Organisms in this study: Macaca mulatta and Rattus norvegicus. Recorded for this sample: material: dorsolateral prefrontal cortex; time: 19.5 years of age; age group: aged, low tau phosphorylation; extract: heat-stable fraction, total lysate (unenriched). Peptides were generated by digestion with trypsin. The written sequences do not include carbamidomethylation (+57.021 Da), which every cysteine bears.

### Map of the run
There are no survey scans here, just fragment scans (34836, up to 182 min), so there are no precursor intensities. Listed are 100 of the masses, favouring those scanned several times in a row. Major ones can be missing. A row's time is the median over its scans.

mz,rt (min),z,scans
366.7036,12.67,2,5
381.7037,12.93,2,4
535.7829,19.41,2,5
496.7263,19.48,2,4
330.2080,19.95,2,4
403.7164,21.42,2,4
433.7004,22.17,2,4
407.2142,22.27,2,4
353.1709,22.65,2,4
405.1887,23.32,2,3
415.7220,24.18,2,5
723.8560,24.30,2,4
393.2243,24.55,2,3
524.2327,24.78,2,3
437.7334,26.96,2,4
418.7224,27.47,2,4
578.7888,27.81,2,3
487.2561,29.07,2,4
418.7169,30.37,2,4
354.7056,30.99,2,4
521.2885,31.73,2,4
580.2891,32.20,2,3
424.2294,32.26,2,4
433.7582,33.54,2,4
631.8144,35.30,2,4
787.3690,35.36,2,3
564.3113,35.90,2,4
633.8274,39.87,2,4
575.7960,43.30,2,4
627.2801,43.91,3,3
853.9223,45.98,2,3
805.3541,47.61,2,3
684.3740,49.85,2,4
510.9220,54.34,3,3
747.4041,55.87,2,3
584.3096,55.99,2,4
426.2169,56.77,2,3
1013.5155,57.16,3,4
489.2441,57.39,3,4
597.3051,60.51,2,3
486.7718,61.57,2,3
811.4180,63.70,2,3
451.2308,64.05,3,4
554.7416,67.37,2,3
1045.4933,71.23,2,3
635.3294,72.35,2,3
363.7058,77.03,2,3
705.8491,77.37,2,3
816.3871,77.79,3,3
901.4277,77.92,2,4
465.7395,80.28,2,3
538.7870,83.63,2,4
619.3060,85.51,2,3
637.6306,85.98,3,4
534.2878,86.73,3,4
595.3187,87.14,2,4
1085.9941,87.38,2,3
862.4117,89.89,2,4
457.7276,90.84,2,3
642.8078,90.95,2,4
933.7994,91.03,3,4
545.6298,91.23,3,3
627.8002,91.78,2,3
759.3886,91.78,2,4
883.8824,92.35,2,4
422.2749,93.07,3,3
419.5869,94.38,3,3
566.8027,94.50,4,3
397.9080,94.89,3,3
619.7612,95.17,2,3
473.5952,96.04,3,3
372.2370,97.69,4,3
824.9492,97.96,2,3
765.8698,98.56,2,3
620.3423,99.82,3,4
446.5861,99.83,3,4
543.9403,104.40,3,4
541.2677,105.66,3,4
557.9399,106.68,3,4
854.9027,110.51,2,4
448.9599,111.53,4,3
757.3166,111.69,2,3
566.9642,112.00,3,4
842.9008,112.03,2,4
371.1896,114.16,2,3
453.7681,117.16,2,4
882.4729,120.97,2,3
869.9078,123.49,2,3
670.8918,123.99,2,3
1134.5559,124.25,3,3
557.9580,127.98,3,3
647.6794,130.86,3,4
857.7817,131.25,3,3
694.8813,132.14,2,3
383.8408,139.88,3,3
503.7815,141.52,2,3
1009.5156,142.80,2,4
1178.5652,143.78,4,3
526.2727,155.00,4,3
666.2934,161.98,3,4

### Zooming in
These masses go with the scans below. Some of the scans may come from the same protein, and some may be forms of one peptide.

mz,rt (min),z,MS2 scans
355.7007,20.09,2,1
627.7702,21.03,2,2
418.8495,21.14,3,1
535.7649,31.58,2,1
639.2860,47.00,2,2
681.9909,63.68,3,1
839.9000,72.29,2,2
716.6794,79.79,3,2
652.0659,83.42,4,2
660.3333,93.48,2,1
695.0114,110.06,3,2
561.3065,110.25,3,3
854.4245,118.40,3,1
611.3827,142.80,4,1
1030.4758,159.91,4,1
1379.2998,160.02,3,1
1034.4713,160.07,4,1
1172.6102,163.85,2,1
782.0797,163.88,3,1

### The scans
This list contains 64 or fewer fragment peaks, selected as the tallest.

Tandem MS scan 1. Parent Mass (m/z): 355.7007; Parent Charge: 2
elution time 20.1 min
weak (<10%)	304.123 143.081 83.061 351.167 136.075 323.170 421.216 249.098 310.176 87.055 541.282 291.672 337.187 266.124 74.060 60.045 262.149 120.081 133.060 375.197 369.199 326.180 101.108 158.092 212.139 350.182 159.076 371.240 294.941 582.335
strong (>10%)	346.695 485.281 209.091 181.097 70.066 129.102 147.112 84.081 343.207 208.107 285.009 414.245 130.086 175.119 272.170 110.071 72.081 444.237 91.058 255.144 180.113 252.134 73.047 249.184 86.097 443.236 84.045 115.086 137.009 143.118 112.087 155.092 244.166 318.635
Peak assignments:
ion	m/z
precursor-H2O++	346.695
y5	485.281
b2-NH3	209.091
imm P	70.066
y3	343.207
b2-H2O	208.107
y4	414.245
y1	175.119
y2	272.170
y2-NH3	255.144
imm Q-NH3	84.045
internal-AA-CO	115.086
imm R-NH3	112.087
internal-AA	143.081
b4-NH3	351.167
b5-H2O	421.216
y6++	291.672
y3-NH3	326.180
y1-NH3	158.092
b4-H2O	350.182
y6	582.335
Assignment: QPAAAPR (very strong)
Source protein: Microtubule-associated protein (MAPT, F6R387)

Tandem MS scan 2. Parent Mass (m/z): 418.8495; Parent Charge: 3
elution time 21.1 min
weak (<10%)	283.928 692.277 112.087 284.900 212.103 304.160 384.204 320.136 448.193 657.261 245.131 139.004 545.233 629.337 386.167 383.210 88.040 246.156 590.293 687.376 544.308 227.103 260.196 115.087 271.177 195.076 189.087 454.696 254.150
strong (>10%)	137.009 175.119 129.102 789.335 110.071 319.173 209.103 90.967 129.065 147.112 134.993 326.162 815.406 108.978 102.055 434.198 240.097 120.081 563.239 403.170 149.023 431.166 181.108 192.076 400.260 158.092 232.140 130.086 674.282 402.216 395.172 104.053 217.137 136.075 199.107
Peak assignments:
ion	m/z
y1	175.119
y7	789.335
imm H	110.071
y3	319.173
a1	102.055
y4	434.198
b2-H2O	240.097
y5	563.239
y1-NH3	158.092
y2	232.140
b6-H2O	674.282
y7++	395.172
y6	692.277
imm R-NH3	112.087
b4-H2O	448.193
y5-H2O	545.233
y7-H2O++	386.167
imm D	88.040
y8-H2O++	454.696
Assignment: EQAHPEEDSGR (very strong)
Source protein: Microtubule-associated protein (MAPT, F6R387)

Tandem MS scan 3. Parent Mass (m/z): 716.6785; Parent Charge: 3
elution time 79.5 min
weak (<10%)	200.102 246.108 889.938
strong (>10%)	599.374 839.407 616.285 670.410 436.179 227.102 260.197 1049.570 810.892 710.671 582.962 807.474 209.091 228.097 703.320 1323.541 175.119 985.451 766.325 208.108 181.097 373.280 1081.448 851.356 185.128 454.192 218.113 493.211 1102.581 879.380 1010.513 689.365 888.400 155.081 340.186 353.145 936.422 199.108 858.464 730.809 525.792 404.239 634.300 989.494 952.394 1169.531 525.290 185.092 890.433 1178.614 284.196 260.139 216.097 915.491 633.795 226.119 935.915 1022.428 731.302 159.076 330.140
Peak assignments:
ion	m/z
y5	599.374
y16++	839.407
y6	670.410
internal-PE	227.102
y2	260.197
y10	1049.570
y15++	810.892
precursor-H2O+++	710.671
y7	807.474
b2-NH3	209.091
internal-SGT-H2O	228.097
b14-H2O	1323.541
b16-H2O++	766.325
b2-H2O	208.108
y3	373.280
b11-H2O	1081.448
b9-H2O	851.356
b5-NH3	454.192
b18-H2O++	879.380
internal-GP	155.081
internal-PEL	340.186
b4-NH3	353.145
b19-H2O++ 13C	936.422
internal-PE-CO	199.108
b15-H2O++	730.809
y10++ 13C	525.792
y7++	404.239
b10-H2O	952.394
y10++	525.290
internal-PS	185.092
y17++ 13C	890.433
y11	1178.614
internal-GTG	216.097
b2	226.119
b19-H2O++	935.915
b15-NH3++	731.302
internal-GT	159.076
internal-SGT	246.108
y17++	889.938
Assignment: QPSGTGPEDTEGGQHAPELLK (very strong)
Source protein: Microtubule-associated protein (MAPT, F6R387)

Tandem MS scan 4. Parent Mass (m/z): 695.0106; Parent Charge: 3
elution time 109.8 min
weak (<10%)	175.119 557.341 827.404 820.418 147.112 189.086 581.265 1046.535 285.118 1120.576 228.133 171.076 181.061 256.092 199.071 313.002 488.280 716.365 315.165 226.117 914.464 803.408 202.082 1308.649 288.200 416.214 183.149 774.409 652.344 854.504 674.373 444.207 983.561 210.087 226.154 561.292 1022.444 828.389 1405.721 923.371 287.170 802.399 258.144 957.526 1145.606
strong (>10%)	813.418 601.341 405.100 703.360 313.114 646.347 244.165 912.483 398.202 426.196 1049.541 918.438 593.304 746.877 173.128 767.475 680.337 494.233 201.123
Peak assignments:
ion	m/z
y8	813.418
y6	601.341
y14++	703.360
b4-H2O	313.114
y9	912.483
y8-H2O++	398.202
b5-H2O	426.196
y10	1049.541
internal-PSTAHV	593.304
y15++	746.877
internal-PSTAH	494.233
y1	175.119
y16++	820.418
a2	189.086
y11	1120.576
internal-GGL	228.133
b3-H2O	256.092
b2-H2O	199.071
y7	716.365
internal-SGGL	315.165
internal-SGG	202.082
y13	1308.649
a5	416.214
b5	444.207
y14	1405.721
Assignment: ESGGLFSPSTAHVPDGALGQR (very strong)
Source protein: 182 kDa tankyrase-1-binding protein (EGK_06231, G7NDB3)

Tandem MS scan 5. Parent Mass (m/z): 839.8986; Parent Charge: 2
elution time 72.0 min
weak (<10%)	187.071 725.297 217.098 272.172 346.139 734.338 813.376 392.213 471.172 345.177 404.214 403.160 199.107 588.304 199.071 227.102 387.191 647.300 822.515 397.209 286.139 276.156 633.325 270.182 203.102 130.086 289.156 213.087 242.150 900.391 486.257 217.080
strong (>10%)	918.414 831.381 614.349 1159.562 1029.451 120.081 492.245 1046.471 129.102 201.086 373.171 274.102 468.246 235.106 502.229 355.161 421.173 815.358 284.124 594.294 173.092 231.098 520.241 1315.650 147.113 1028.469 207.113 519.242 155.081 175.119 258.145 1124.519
Peak assignments:
ion	m/z
y8	918.414
y7	831.381
y10	1159.562
y9-NH3	1029.451
imm F	120.081
a5	492.245
y9	1046.471
y1-H2O	129.102
internal-SEGV	373.171
internal-SEG	274.102
b2	235.106
b5-H2O	502.229
b4	421.173
b5	520.241
y12	1315.650
y1	147.113
y9-H2O	1028.469
a2	207.113
y4	519.242
y2-H2O	258.145
internal-EG	187.071
b2-H2O	217.098
b3-H2O	346.139
y6	734.338
y7-H2O	813.376
y3	404.214
b4-H2O	403.160
internal-SE-H2O	199.071
y3-NH3	387.191
y5	647.300
internal-EGV	286.139
y2	276.156
b6	633.325
internal-GVL	270.182
y1-NH3	130.086
internal-LQ	242.150
internal-SE	217.080
Assignment: FSEGVLQSPSQDQEK (very strong)
Source protein: 182 kDa tankyrase-1-binding protein (EGK_06231, G7NDB3)

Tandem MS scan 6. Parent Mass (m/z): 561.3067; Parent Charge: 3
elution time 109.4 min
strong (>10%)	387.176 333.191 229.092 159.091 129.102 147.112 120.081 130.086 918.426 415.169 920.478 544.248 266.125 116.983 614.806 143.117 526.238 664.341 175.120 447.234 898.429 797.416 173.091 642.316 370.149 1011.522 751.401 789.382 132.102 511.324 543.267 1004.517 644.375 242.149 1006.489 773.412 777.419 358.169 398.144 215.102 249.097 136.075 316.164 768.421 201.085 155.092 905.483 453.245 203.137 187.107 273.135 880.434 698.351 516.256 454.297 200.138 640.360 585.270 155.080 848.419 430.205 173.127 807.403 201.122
Peak assignments:
ion	m/z
y1-H2O	129.102
y1	147.112
y1-NH3	130.086
b2	266.125
b11++	614.806
b6	664.341
y7-NH3	751.401
y5	511.324
b7	777.419
b2-NH3	249.097
y7	768.421
y8	905.483
y8++	453.245
y4	454.297
y6	640.360
Assignment: HQLLGDLHQEGPPLK (very strong)
Source protein: Microtubule-associated protein (MAPT, F6R387)

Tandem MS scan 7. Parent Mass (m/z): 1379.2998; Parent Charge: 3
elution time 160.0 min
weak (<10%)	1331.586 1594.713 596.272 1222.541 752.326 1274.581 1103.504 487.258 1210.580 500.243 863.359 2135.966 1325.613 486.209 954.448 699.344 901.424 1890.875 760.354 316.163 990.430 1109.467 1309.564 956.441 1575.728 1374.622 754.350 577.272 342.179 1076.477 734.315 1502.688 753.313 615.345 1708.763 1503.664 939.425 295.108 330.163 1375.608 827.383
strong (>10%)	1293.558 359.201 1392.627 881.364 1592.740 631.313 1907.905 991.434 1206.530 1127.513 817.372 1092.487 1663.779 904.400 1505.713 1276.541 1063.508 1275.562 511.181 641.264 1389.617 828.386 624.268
Peak assignments:
ion	m/z
y13	1293.558
y3	359.201
y14	1392.627
b7	881.364
y16	1592.740
y6	631.313
y10	991.434
y12	1206.530
y8	817.372
y11	1092.487
y17	1663.779
y9	904.400
y15	1505.713
y13-NH3	1276.541
y13-H2O	1275.562
b4	511.181
b5	624.268
a5	596.272
b10	1222.541
b6	752.326
y4	487.258
b7-H2O	863.359
y7	760.354
y6++	316.163
b9	1109.467
b11	1309.564
y16-NH3	1575.728
y14-H2O	1374.622
y3-NH3	342.179
y22++	1076.477
b6-H2O	734.315
b15	1708.763
b2	295.108
internal-TDI	330.163
y14-NH3	1375.608
Assignment: MYTDIQEPMLSAAQEQFGGNP(+15.99)FASLVSNTSSGEGSQPSR picked at isotope +1 (moderate); or MYTDIQEPM(+15.99)LSAAQEQFGGNPFASLVSNTSSGEGSQPSR picked at isotope +1 (very weak)
Source protein: Ubiquilin 1 (UBQLN1, G7NGE8)

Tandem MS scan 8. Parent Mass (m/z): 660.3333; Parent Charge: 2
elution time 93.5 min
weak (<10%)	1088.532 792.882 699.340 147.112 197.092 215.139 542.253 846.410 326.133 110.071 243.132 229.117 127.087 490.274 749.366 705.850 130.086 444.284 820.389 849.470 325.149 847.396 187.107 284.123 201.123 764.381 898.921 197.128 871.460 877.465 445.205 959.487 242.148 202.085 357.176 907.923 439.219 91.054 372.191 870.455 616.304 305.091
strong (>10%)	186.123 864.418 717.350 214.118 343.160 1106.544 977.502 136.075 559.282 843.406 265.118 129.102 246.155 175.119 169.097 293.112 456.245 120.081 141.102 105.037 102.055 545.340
Peak assignments:
ion	m/z
a2	186.123
y8	864.418
y7	717.350
b2	214.118
b3	343.160
y10	1106.544
y9	977.502
y5	559.282
y2	246.155
y1	175.119
b4	456.245
imm F	120.081
imm E	102.055
y10-H2O	1088.532
y7-H2O	699.340
b2-NH3	197.092
internal-EL-CO	215.139
y5-NH3	542.253
y8-H2O	846.410
b3-NH3	326.133
internal-EL	243.132
internal-VE	229.117
b3-H2O	325.149
y8-NH3	847.396
internal-VE-CO	201.123
y4-NH3	445.205
y9-H2O	959.487
b4-NH3	439.219
Assignment: NVELFGTPSEAR (very strong)
Source protein: 182 kDa tankyrase-1-binding protein (EGK_06231, G7NDB3)

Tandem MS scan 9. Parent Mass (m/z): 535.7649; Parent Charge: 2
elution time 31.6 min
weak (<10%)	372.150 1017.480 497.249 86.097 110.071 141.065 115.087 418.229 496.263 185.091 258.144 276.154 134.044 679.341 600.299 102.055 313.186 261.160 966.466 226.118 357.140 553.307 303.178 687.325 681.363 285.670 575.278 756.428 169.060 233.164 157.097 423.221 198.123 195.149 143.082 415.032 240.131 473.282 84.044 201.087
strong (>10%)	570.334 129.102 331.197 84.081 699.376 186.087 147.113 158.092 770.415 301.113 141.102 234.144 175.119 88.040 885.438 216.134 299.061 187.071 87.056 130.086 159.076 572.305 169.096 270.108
Peak assignments:
ion	m/z
y5	570.334
y6	699.376
b2	186.087
a2	158.092
y7	770.415
b3	301.113
y1	175.119
y8	885.438
a1	87.056
b4	372.150
imm E	102.055
y5-NH3	553.307
y2	303.178
y6-H2O	681.363
y5++	285.670
b2-NH3	169.060
y4	473.282
imm E-H2O	84.044
Assignment: NAN(+0.98)AEPAVQR (very strong)
Source protein: CD99 antigen (EGK_20226, G7NS08)

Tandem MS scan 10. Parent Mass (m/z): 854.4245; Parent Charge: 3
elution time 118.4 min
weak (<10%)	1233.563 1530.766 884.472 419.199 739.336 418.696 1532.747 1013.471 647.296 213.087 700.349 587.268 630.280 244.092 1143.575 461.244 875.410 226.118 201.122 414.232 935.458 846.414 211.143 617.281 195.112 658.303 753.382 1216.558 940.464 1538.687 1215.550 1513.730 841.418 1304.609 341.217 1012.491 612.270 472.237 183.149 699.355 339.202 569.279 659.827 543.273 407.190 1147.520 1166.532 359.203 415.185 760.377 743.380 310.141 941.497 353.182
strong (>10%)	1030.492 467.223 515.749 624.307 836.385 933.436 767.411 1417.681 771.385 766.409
Peak assignments: nothing assigned
Assignment: unidentified
Part of the spectrum fits: SSSTGNLLDKDDLAIPPPDYGAASR/3 at m/z 854.09, with y5 461.244, y6 624.307, b7 647.296, y7 739.336, y8 836.385, b9 875.410, y9 933.436, y10 1030.492, y11 1143.575, b12 1233.563, b14 1417.681, b15 1530.766

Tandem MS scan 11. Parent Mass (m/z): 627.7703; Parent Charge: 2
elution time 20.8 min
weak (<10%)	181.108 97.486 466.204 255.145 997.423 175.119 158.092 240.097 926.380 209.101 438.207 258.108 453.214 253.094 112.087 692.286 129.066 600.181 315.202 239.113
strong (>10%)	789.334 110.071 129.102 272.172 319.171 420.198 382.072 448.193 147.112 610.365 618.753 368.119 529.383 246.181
Same neutral mass as scan 2, at another charge and at about the same time. Recurring here: scan 2's y1, y3 and y7.
Peak assignments:
ion	m/z
y7	789.334
imm H	110.071
y3	319.171
b4-H2O	448.193
precursor-H2O++	618.753
internal-AH-CO	181.108
b4	466.204
y9	997.423
y1	175.119
y1-NH3	158.092
b2-H2O	240.097
y8	926.380
internal-AH	209.101
a4	438.207
b2	258.108
imm R-NH3	112.087
b6	692.286
Assignment: EQAHPEEDSGR (very strong)
Source protein: Microtubule-associated protein (MAPT, F6R387)

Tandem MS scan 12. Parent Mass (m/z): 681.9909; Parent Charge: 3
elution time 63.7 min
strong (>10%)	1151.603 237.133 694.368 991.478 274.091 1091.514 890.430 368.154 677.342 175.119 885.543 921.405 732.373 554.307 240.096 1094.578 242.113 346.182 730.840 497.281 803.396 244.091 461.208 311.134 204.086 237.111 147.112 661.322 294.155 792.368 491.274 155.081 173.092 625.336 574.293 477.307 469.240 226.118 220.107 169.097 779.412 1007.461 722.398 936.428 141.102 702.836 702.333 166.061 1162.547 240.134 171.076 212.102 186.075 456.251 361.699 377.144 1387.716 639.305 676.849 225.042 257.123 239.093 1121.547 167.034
Peak assignments:
ion	m/z
y10	1091.514
b4-NH3	368.154
y6	677.342
y1	175.119
y8	921.405
b2-NH3	240.096
internal-PGS	242.113
y15++	730.840
y8++	461.208
b3-NH3	311.134
y7	792.368
y4	491.274
b11-NH3	936.428
y14++ 13C	702.836
y14++	702.333
y11	1162.547
internal-GPG	212.102
y20+++	639.305
b2	257.123
Assignment: QQAGAQGPGSAGLEDGEMGKR (very strong)
Source protein: 182 kDa tankyrase-1-binding protein (EGK_06231, G7NDB3)

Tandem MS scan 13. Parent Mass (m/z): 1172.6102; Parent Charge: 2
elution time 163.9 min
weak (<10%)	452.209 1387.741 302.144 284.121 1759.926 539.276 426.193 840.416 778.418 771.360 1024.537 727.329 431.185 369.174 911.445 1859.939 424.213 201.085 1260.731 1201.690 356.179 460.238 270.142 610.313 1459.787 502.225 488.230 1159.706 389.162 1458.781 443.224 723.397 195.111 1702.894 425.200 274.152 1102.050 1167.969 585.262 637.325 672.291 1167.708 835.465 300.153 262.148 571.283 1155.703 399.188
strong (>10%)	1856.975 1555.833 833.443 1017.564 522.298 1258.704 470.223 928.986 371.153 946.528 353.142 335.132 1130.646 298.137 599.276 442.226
Peak assignments:
ion	m/z
y18	1856.975
y15	1555.833
y7	833.443
y9	1017.564
y4	522.298
y12	1258.704
b5-H2O	470.223
y18++	928.986
b4-H2O	371.153
y8	946.528
y10	1130.646
internal-PAE	298.137
internal-PGFPAE	599.276
y13	1387.741
internal-PGF	302.144
b3-H2O	284.121
y17	1759.926
internal-PAEGAI	539.276
internal-PAEGA	426.193
y15++	778.418
b8-H2O	771.360
b2	201.085
y11	1201.690
a5	460.238
y14 13C	1459.787
b5	488.230
b4	389.162
y14	1458.781
y16	1702.894
y5	637.325
y2	262.148
Assignment: EATSVPGFPAEGAIALPVDFLSR (very strong)
Source protein: Microtubule-associated protein (MAPT, F6R387)

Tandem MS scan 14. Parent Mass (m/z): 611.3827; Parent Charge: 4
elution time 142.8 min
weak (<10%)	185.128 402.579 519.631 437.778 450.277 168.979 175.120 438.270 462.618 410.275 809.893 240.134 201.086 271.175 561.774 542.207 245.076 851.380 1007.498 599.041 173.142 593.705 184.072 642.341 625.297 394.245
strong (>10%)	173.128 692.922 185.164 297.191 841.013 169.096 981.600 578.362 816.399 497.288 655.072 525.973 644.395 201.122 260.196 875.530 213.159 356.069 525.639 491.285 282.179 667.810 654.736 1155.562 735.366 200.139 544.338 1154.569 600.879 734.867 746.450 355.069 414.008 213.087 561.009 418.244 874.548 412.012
Peak assignments:
ion	m/z
y13++	692.922
internal-PAK	297.191
y16++	841.013
y19++	981.600
b6	578.362
y19+++ 13C	655.072
y12++	644.395
b3	282.179
y19+++	654.736
y10++	544.338
y11++	600.879
y16+++	561.009
b2	185.128
y1	175.120
internal-LPAK	410.275
internal-PAKP	394.245
Assignment: ALPAKPALPAKPSLLVPVGPRPPR (strong)
Source protein: 182 kDa tankyrase-1-binding protein (EGK_06231, G7NDB3)

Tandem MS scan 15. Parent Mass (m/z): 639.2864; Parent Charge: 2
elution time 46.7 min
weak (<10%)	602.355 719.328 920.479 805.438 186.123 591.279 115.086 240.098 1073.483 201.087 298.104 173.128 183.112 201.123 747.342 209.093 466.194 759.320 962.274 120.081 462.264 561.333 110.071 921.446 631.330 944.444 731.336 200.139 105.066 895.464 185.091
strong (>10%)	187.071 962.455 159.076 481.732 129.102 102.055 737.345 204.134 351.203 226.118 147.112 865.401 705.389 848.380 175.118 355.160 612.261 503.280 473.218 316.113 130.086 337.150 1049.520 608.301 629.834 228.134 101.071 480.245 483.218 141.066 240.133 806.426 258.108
Peak assignments:
ion	m/z
b2	187.071
y8	962.455
a2	159.076
y8++	481.732
y1-H2O	129.102
imm E	102.055
y6	737.345
y2	204.134
y3	351.203
internal-PQ	226.118
y1	147.112
y7	865.401
y7-NH3	848.380
internal-EPQ	355.160
internal-PQEQE	612.261
y8-NH3++	473.218
b3	316.113
y1-NH3	130.086
internal-EPQ-H2O	337.150
y5	608.301
imm Q	101.071
y4	480.245
internal-PQEQ	483.218
internal-QE	258.108
y6-H2O	719.328
y2-H2O	186.123
y5-NH3	591.279
internal-QE-H2O	240.098
y9-H2O	1073.483
internal-AE	201.087
b3-H2O	298.104
imm F	120.081
y8-H2O	944.444
Assignment: DAEPQEQEFGK (very strong)
Source protein: 182 kDa tankyrase-1-binding protein (EGK_06231, G7NDB3)

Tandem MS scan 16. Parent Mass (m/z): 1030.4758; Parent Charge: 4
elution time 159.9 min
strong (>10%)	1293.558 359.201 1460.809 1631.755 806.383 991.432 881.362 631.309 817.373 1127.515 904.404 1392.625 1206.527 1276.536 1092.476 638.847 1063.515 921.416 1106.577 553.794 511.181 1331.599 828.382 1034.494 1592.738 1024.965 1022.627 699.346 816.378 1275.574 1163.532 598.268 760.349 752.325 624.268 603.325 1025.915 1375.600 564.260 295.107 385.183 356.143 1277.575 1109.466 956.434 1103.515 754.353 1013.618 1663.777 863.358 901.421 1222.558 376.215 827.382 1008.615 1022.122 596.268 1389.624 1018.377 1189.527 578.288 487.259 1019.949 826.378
Peak assignments:
ion	m/z
y13	1293.558
y3	359.201
y10	991.432
b7	881.362
y6	631.309
y8	817.373
y9	904.404
y14	1392.625
y12	1206.527
y13-NH3	1276.536
y11	1092.476
b4	511.181
y16	1592.738
y7	760.349
b6	752.325
b5	624.268
y14-NH3	1375.600
b2	295.107
b9	1109.466
y17	1663.777
b7-H2O	863.358
a5	596.268
y4	487.259
Assignment: MYTDIQEPMLSAAQEQFGGNPFASLVSNTSSGEGSQPSR (very strong)
Source protein: Ubiquilin 1 (UBQLN1, G7NGE8)

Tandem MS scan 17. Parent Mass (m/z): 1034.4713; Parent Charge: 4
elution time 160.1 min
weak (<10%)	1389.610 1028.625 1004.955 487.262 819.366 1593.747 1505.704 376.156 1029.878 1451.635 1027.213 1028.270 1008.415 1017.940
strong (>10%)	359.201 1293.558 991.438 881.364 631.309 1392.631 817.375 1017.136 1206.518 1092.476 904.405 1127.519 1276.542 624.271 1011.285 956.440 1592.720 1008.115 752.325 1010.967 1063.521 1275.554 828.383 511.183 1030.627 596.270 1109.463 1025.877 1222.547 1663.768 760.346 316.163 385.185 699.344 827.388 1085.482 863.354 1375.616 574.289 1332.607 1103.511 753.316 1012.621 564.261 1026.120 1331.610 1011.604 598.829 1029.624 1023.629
Relative to scan 16, the neutral mass is about 15.98 Da heavier. Shared peaks include scan 16's y9, y10, y11, y12, y13, y14, y16 and y17.
Peak assignments:
ion	m/z
y3	359.201
y13	1293.558
y10	991.438
b7	881.364
y6	631.309
y14	1392.631
y8	817.375
y12	1206.518
y11	1092.476
y9	904.405
y13-NH3	1276.542
b5	624.271
y16	1592.720
b6	752.325
y13-H2O	1275.554
b4	511.183
a5	596.270
y17	1663.768
y7	760.346
y6++	316.163
b7-H2O	863.354
y14-NH3	1375.616
y5	574.289
b12-CH4SO	1332.607
y4	487.262
y15	1505.704
internal-FGGN	376.156
Assignment: MYTDIQEPM(+15.99)LSAAQEQFGGNPFASLVSNTSSGEGSQPSR (strong)
Source protein: Ubiquilin 1 (UBQLN1, G7NGE8)

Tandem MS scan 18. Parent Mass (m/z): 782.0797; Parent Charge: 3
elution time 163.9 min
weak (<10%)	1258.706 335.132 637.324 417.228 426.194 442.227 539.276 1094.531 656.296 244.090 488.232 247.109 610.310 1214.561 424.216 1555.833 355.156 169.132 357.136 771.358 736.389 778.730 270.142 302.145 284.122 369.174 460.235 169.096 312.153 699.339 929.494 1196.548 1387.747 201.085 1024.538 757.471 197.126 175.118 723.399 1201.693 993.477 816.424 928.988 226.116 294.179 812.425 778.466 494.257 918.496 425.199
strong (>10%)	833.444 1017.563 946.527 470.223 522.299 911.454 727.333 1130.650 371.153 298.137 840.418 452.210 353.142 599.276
The same neutral mass as scan 13, at another charge and at about the same time. The peaks in common include scan 13's y8, y9, y10, y11, y12, y13, y15 and y18++.
Peak assignments:
ion	m/z
y7	833.444
y9	1017.563
y8	946.527
b5-H2O	470.223
y4	522.299
y10	1130.650
b4-H2O	371.153
internal-PAE	298.137
internal-PGFPAE	599.276
y12	1258.706
y5	637.324
y7++	417.228
internal-PAEGA	426.194
internal-PAEGAI	539.276
b5	488.232
b13	1214.561
y15	1555.833
internal-PAEG	355.156
internal-VP-CO	169.132
b8-H2O	771.358
y6	736.389
internal-PGF	302.145
b3-H2O	284.122
a5	460.235
internal-PA	169.096
internal-PVD	312.153
y8-NH3	929.494
b13-H2O	1196.548
y13	1387.747
b2	201.085
internal-VP	197.126
y1	175.118
y11	1201.693
y7-NH3	816.424
y18++	928.988
Assignment: EATSVPGFPAEGAIALPVDFLSR (very strong)
Source protein: Microtubule-associated protein (MAPT, F6R387)

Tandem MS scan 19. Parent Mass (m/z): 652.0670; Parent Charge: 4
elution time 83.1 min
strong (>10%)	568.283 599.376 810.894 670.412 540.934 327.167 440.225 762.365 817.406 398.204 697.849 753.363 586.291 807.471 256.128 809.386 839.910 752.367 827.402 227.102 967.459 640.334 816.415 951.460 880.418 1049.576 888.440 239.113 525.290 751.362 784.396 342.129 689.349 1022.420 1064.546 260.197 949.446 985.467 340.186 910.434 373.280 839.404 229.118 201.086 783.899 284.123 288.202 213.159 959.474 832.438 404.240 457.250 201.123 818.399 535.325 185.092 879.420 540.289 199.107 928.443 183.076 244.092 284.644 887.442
Against scan 3, this peptide measures about 457.23 Da heavier. The peaks in common include that scan's y5, y6, y7, y7++, y10, y10++, y15++ and y16++.
Peak assignments:
ion	m/z
b5-H2O	568.283
y5	599.376
y15++	810.894
y6	670.412
y15+++	540.934
b4-H2O	440.225
y14++	762.365
y13++	697.849
b5	586.291
y7	807.471
internal-TGP	256.128
b8-H2O	809.386
y16++ 13C	839.910
b7-H2O	752.367
b8	827.402
internal-PE	227.102
b10-H2O	967.459
y12++	640.334
y10	1049.576
y10++	525.290
internal-PED	342.129
y2	260.197
b10	985.467
internal-PEL	340.186
b9-H2O	910.434
y3	373.280
y16++	839.404
b2	201.086
b3-H2O	284.123
y7++	404.240
internal-ATRQ	457.250
internal-PS	185.092
internal-PE-CO	199.107
b9	928.443
b2-H2O	183.076
internal-EGG	244.092
b5-H2O++	284.644
Assignment: EATRQPSGTGPEDTEGGQHAPELLK (very strong)
Source protein: Microtubule-associated protein (MAPT, F6R387)

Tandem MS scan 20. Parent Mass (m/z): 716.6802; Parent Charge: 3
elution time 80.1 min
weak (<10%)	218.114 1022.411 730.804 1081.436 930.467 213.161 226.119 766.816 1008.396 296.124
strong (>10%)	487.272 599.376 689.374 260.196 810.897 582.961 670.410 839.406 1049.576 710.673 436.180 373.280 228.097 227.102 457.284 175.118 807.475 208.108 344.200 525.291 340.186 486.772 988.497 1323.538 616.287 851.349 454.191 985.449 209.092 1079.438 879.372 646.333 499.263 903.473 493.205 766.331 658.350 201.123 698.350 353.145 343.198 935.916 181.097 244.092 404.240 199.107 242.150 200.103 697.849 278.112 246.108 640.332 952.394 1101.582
Same precursor as scan 3. Recurring here: that scan's y5, y6, y7, y7++, y10, y10++, y15++ and y16++.
Peak assignments:
ion	m/z
y5	599.376
y2	260.196
y15++	810.897
y6	670.410
y16++	839.406
y10	1049.576
precursor-H2O+++	710.673
y3	373.280
internal-SGT-H2O	228.097
internal-PE	227.102
y7	807.475
b2-H2O	208.108
y10++	525.291
internal-PEL	340.186
b14-H2O	1323.538
b9-H2O	851.349
b5-NH3	454.191
b2-NH3	209.092
b18-H2O++	879.372
b16-H2O++	766.331
b4-NH3	353.145
b19-H2O++	935.916
internal-EGG	244.092
y7++	404.240
internal-PE-CO	199.107
y13++	697.849
internal-SGT	246.108
y12++	640.332
b10-H2O	952.394
b15-H2O++	730.804
b11-H2O	1081.436
b2	226.119
b16-NH3++	766.816
b3-NH3	296.124
Assignment: QPSGTGPEDTEGGQHAPELLK (very strong)
Source protein: Microtubule-associated protein (MAPT, F6R387)

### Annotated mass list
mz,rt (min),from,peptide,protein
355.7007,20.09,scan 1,QPAAAPR,MAPT
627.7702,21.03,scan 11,EQAHPEEDSGR,MAPT
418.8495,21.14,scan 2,EQAHPEEDSGR,MAPT
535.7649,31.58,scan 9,NAN(+0.98)AEPAVQR,CD99 antigen (G7NS08)
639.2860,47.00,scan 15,DAEPQEQEFGK,182 kDa tankyrase-1-binding protein (G7NDB3)
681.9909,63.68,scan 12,QQAGAQGPGSAGLEDGEMGKR,182 kDa tankyrase-1-binding protein (G7NDB3)
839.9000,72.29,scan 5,FSEGVLQSPSQDQEK,182 kDa tankyrase-1-binding protein (G7NDB3)
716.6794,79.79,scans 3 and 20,QPSGTGPEDTEGGQHAPELLK,MAPT
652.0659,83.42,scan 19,EATRQPSGTGPEDTEGGQHAPELLK,MAPT
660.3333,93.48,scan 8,NVELFGTPSEAR,182 kDa tankyrase-1-binding protein (G7NDB3)
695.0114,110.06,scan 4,ESGGLFSPSTAHVPDGALGQR,182 kDa tankyrase-1-binding protein (G7NDB3)
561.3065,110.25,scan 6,HQLLGDLHQEGPPLK,MAPT
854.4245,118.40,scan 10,no label,-
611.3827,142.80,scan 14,ALPAKPALPAKPSLLVPVGPRPPR,182 kDa tankyrase-1-binding protein (G7NDB3)
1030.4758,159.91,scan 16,MYTDIQEPMLSAAQEQFGGNPFASLVSNTSSGEGSQPSR,UBQLN1
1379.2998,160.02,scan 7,MYTDIQEPMLSAAQEQFGGNP(+15.99)FASLVSNTSSGEGSQPSR picked at isotope +1 (site uncertain),UBQLN1
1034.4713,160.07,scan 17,MYTDIQEPM(+15.99)LSAAQEQFGGNPFASLVSNTSSGEGSQPSR,UBQLN1
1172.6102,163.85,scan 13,EATSVPGFPAEGAIALPVDFLSR,MAPT
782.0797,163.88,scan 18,EATSVPGFPAEGAIALPVDFLSR,MAPT

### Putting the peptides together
- Scans 1, 2, 3, 6, 11, 13, 18, 19 and 20: 6 peptides of Microtubule-associated protein (MAPT, F6R387). These scans cover residues 165-204, 252-274, 314-324 and 358-364 of its 776 residues.
- Scans 4, 5, 8, 12, 14 and 15: 6 peptides of 182 kDa tankyrase-1-binding protein (EGK_06231, G7NDB3). These scans cover residues 46-69, 428-442, 946-956, 1025-1045, 1066-1086 and 1354-1365 of its 1731 residues.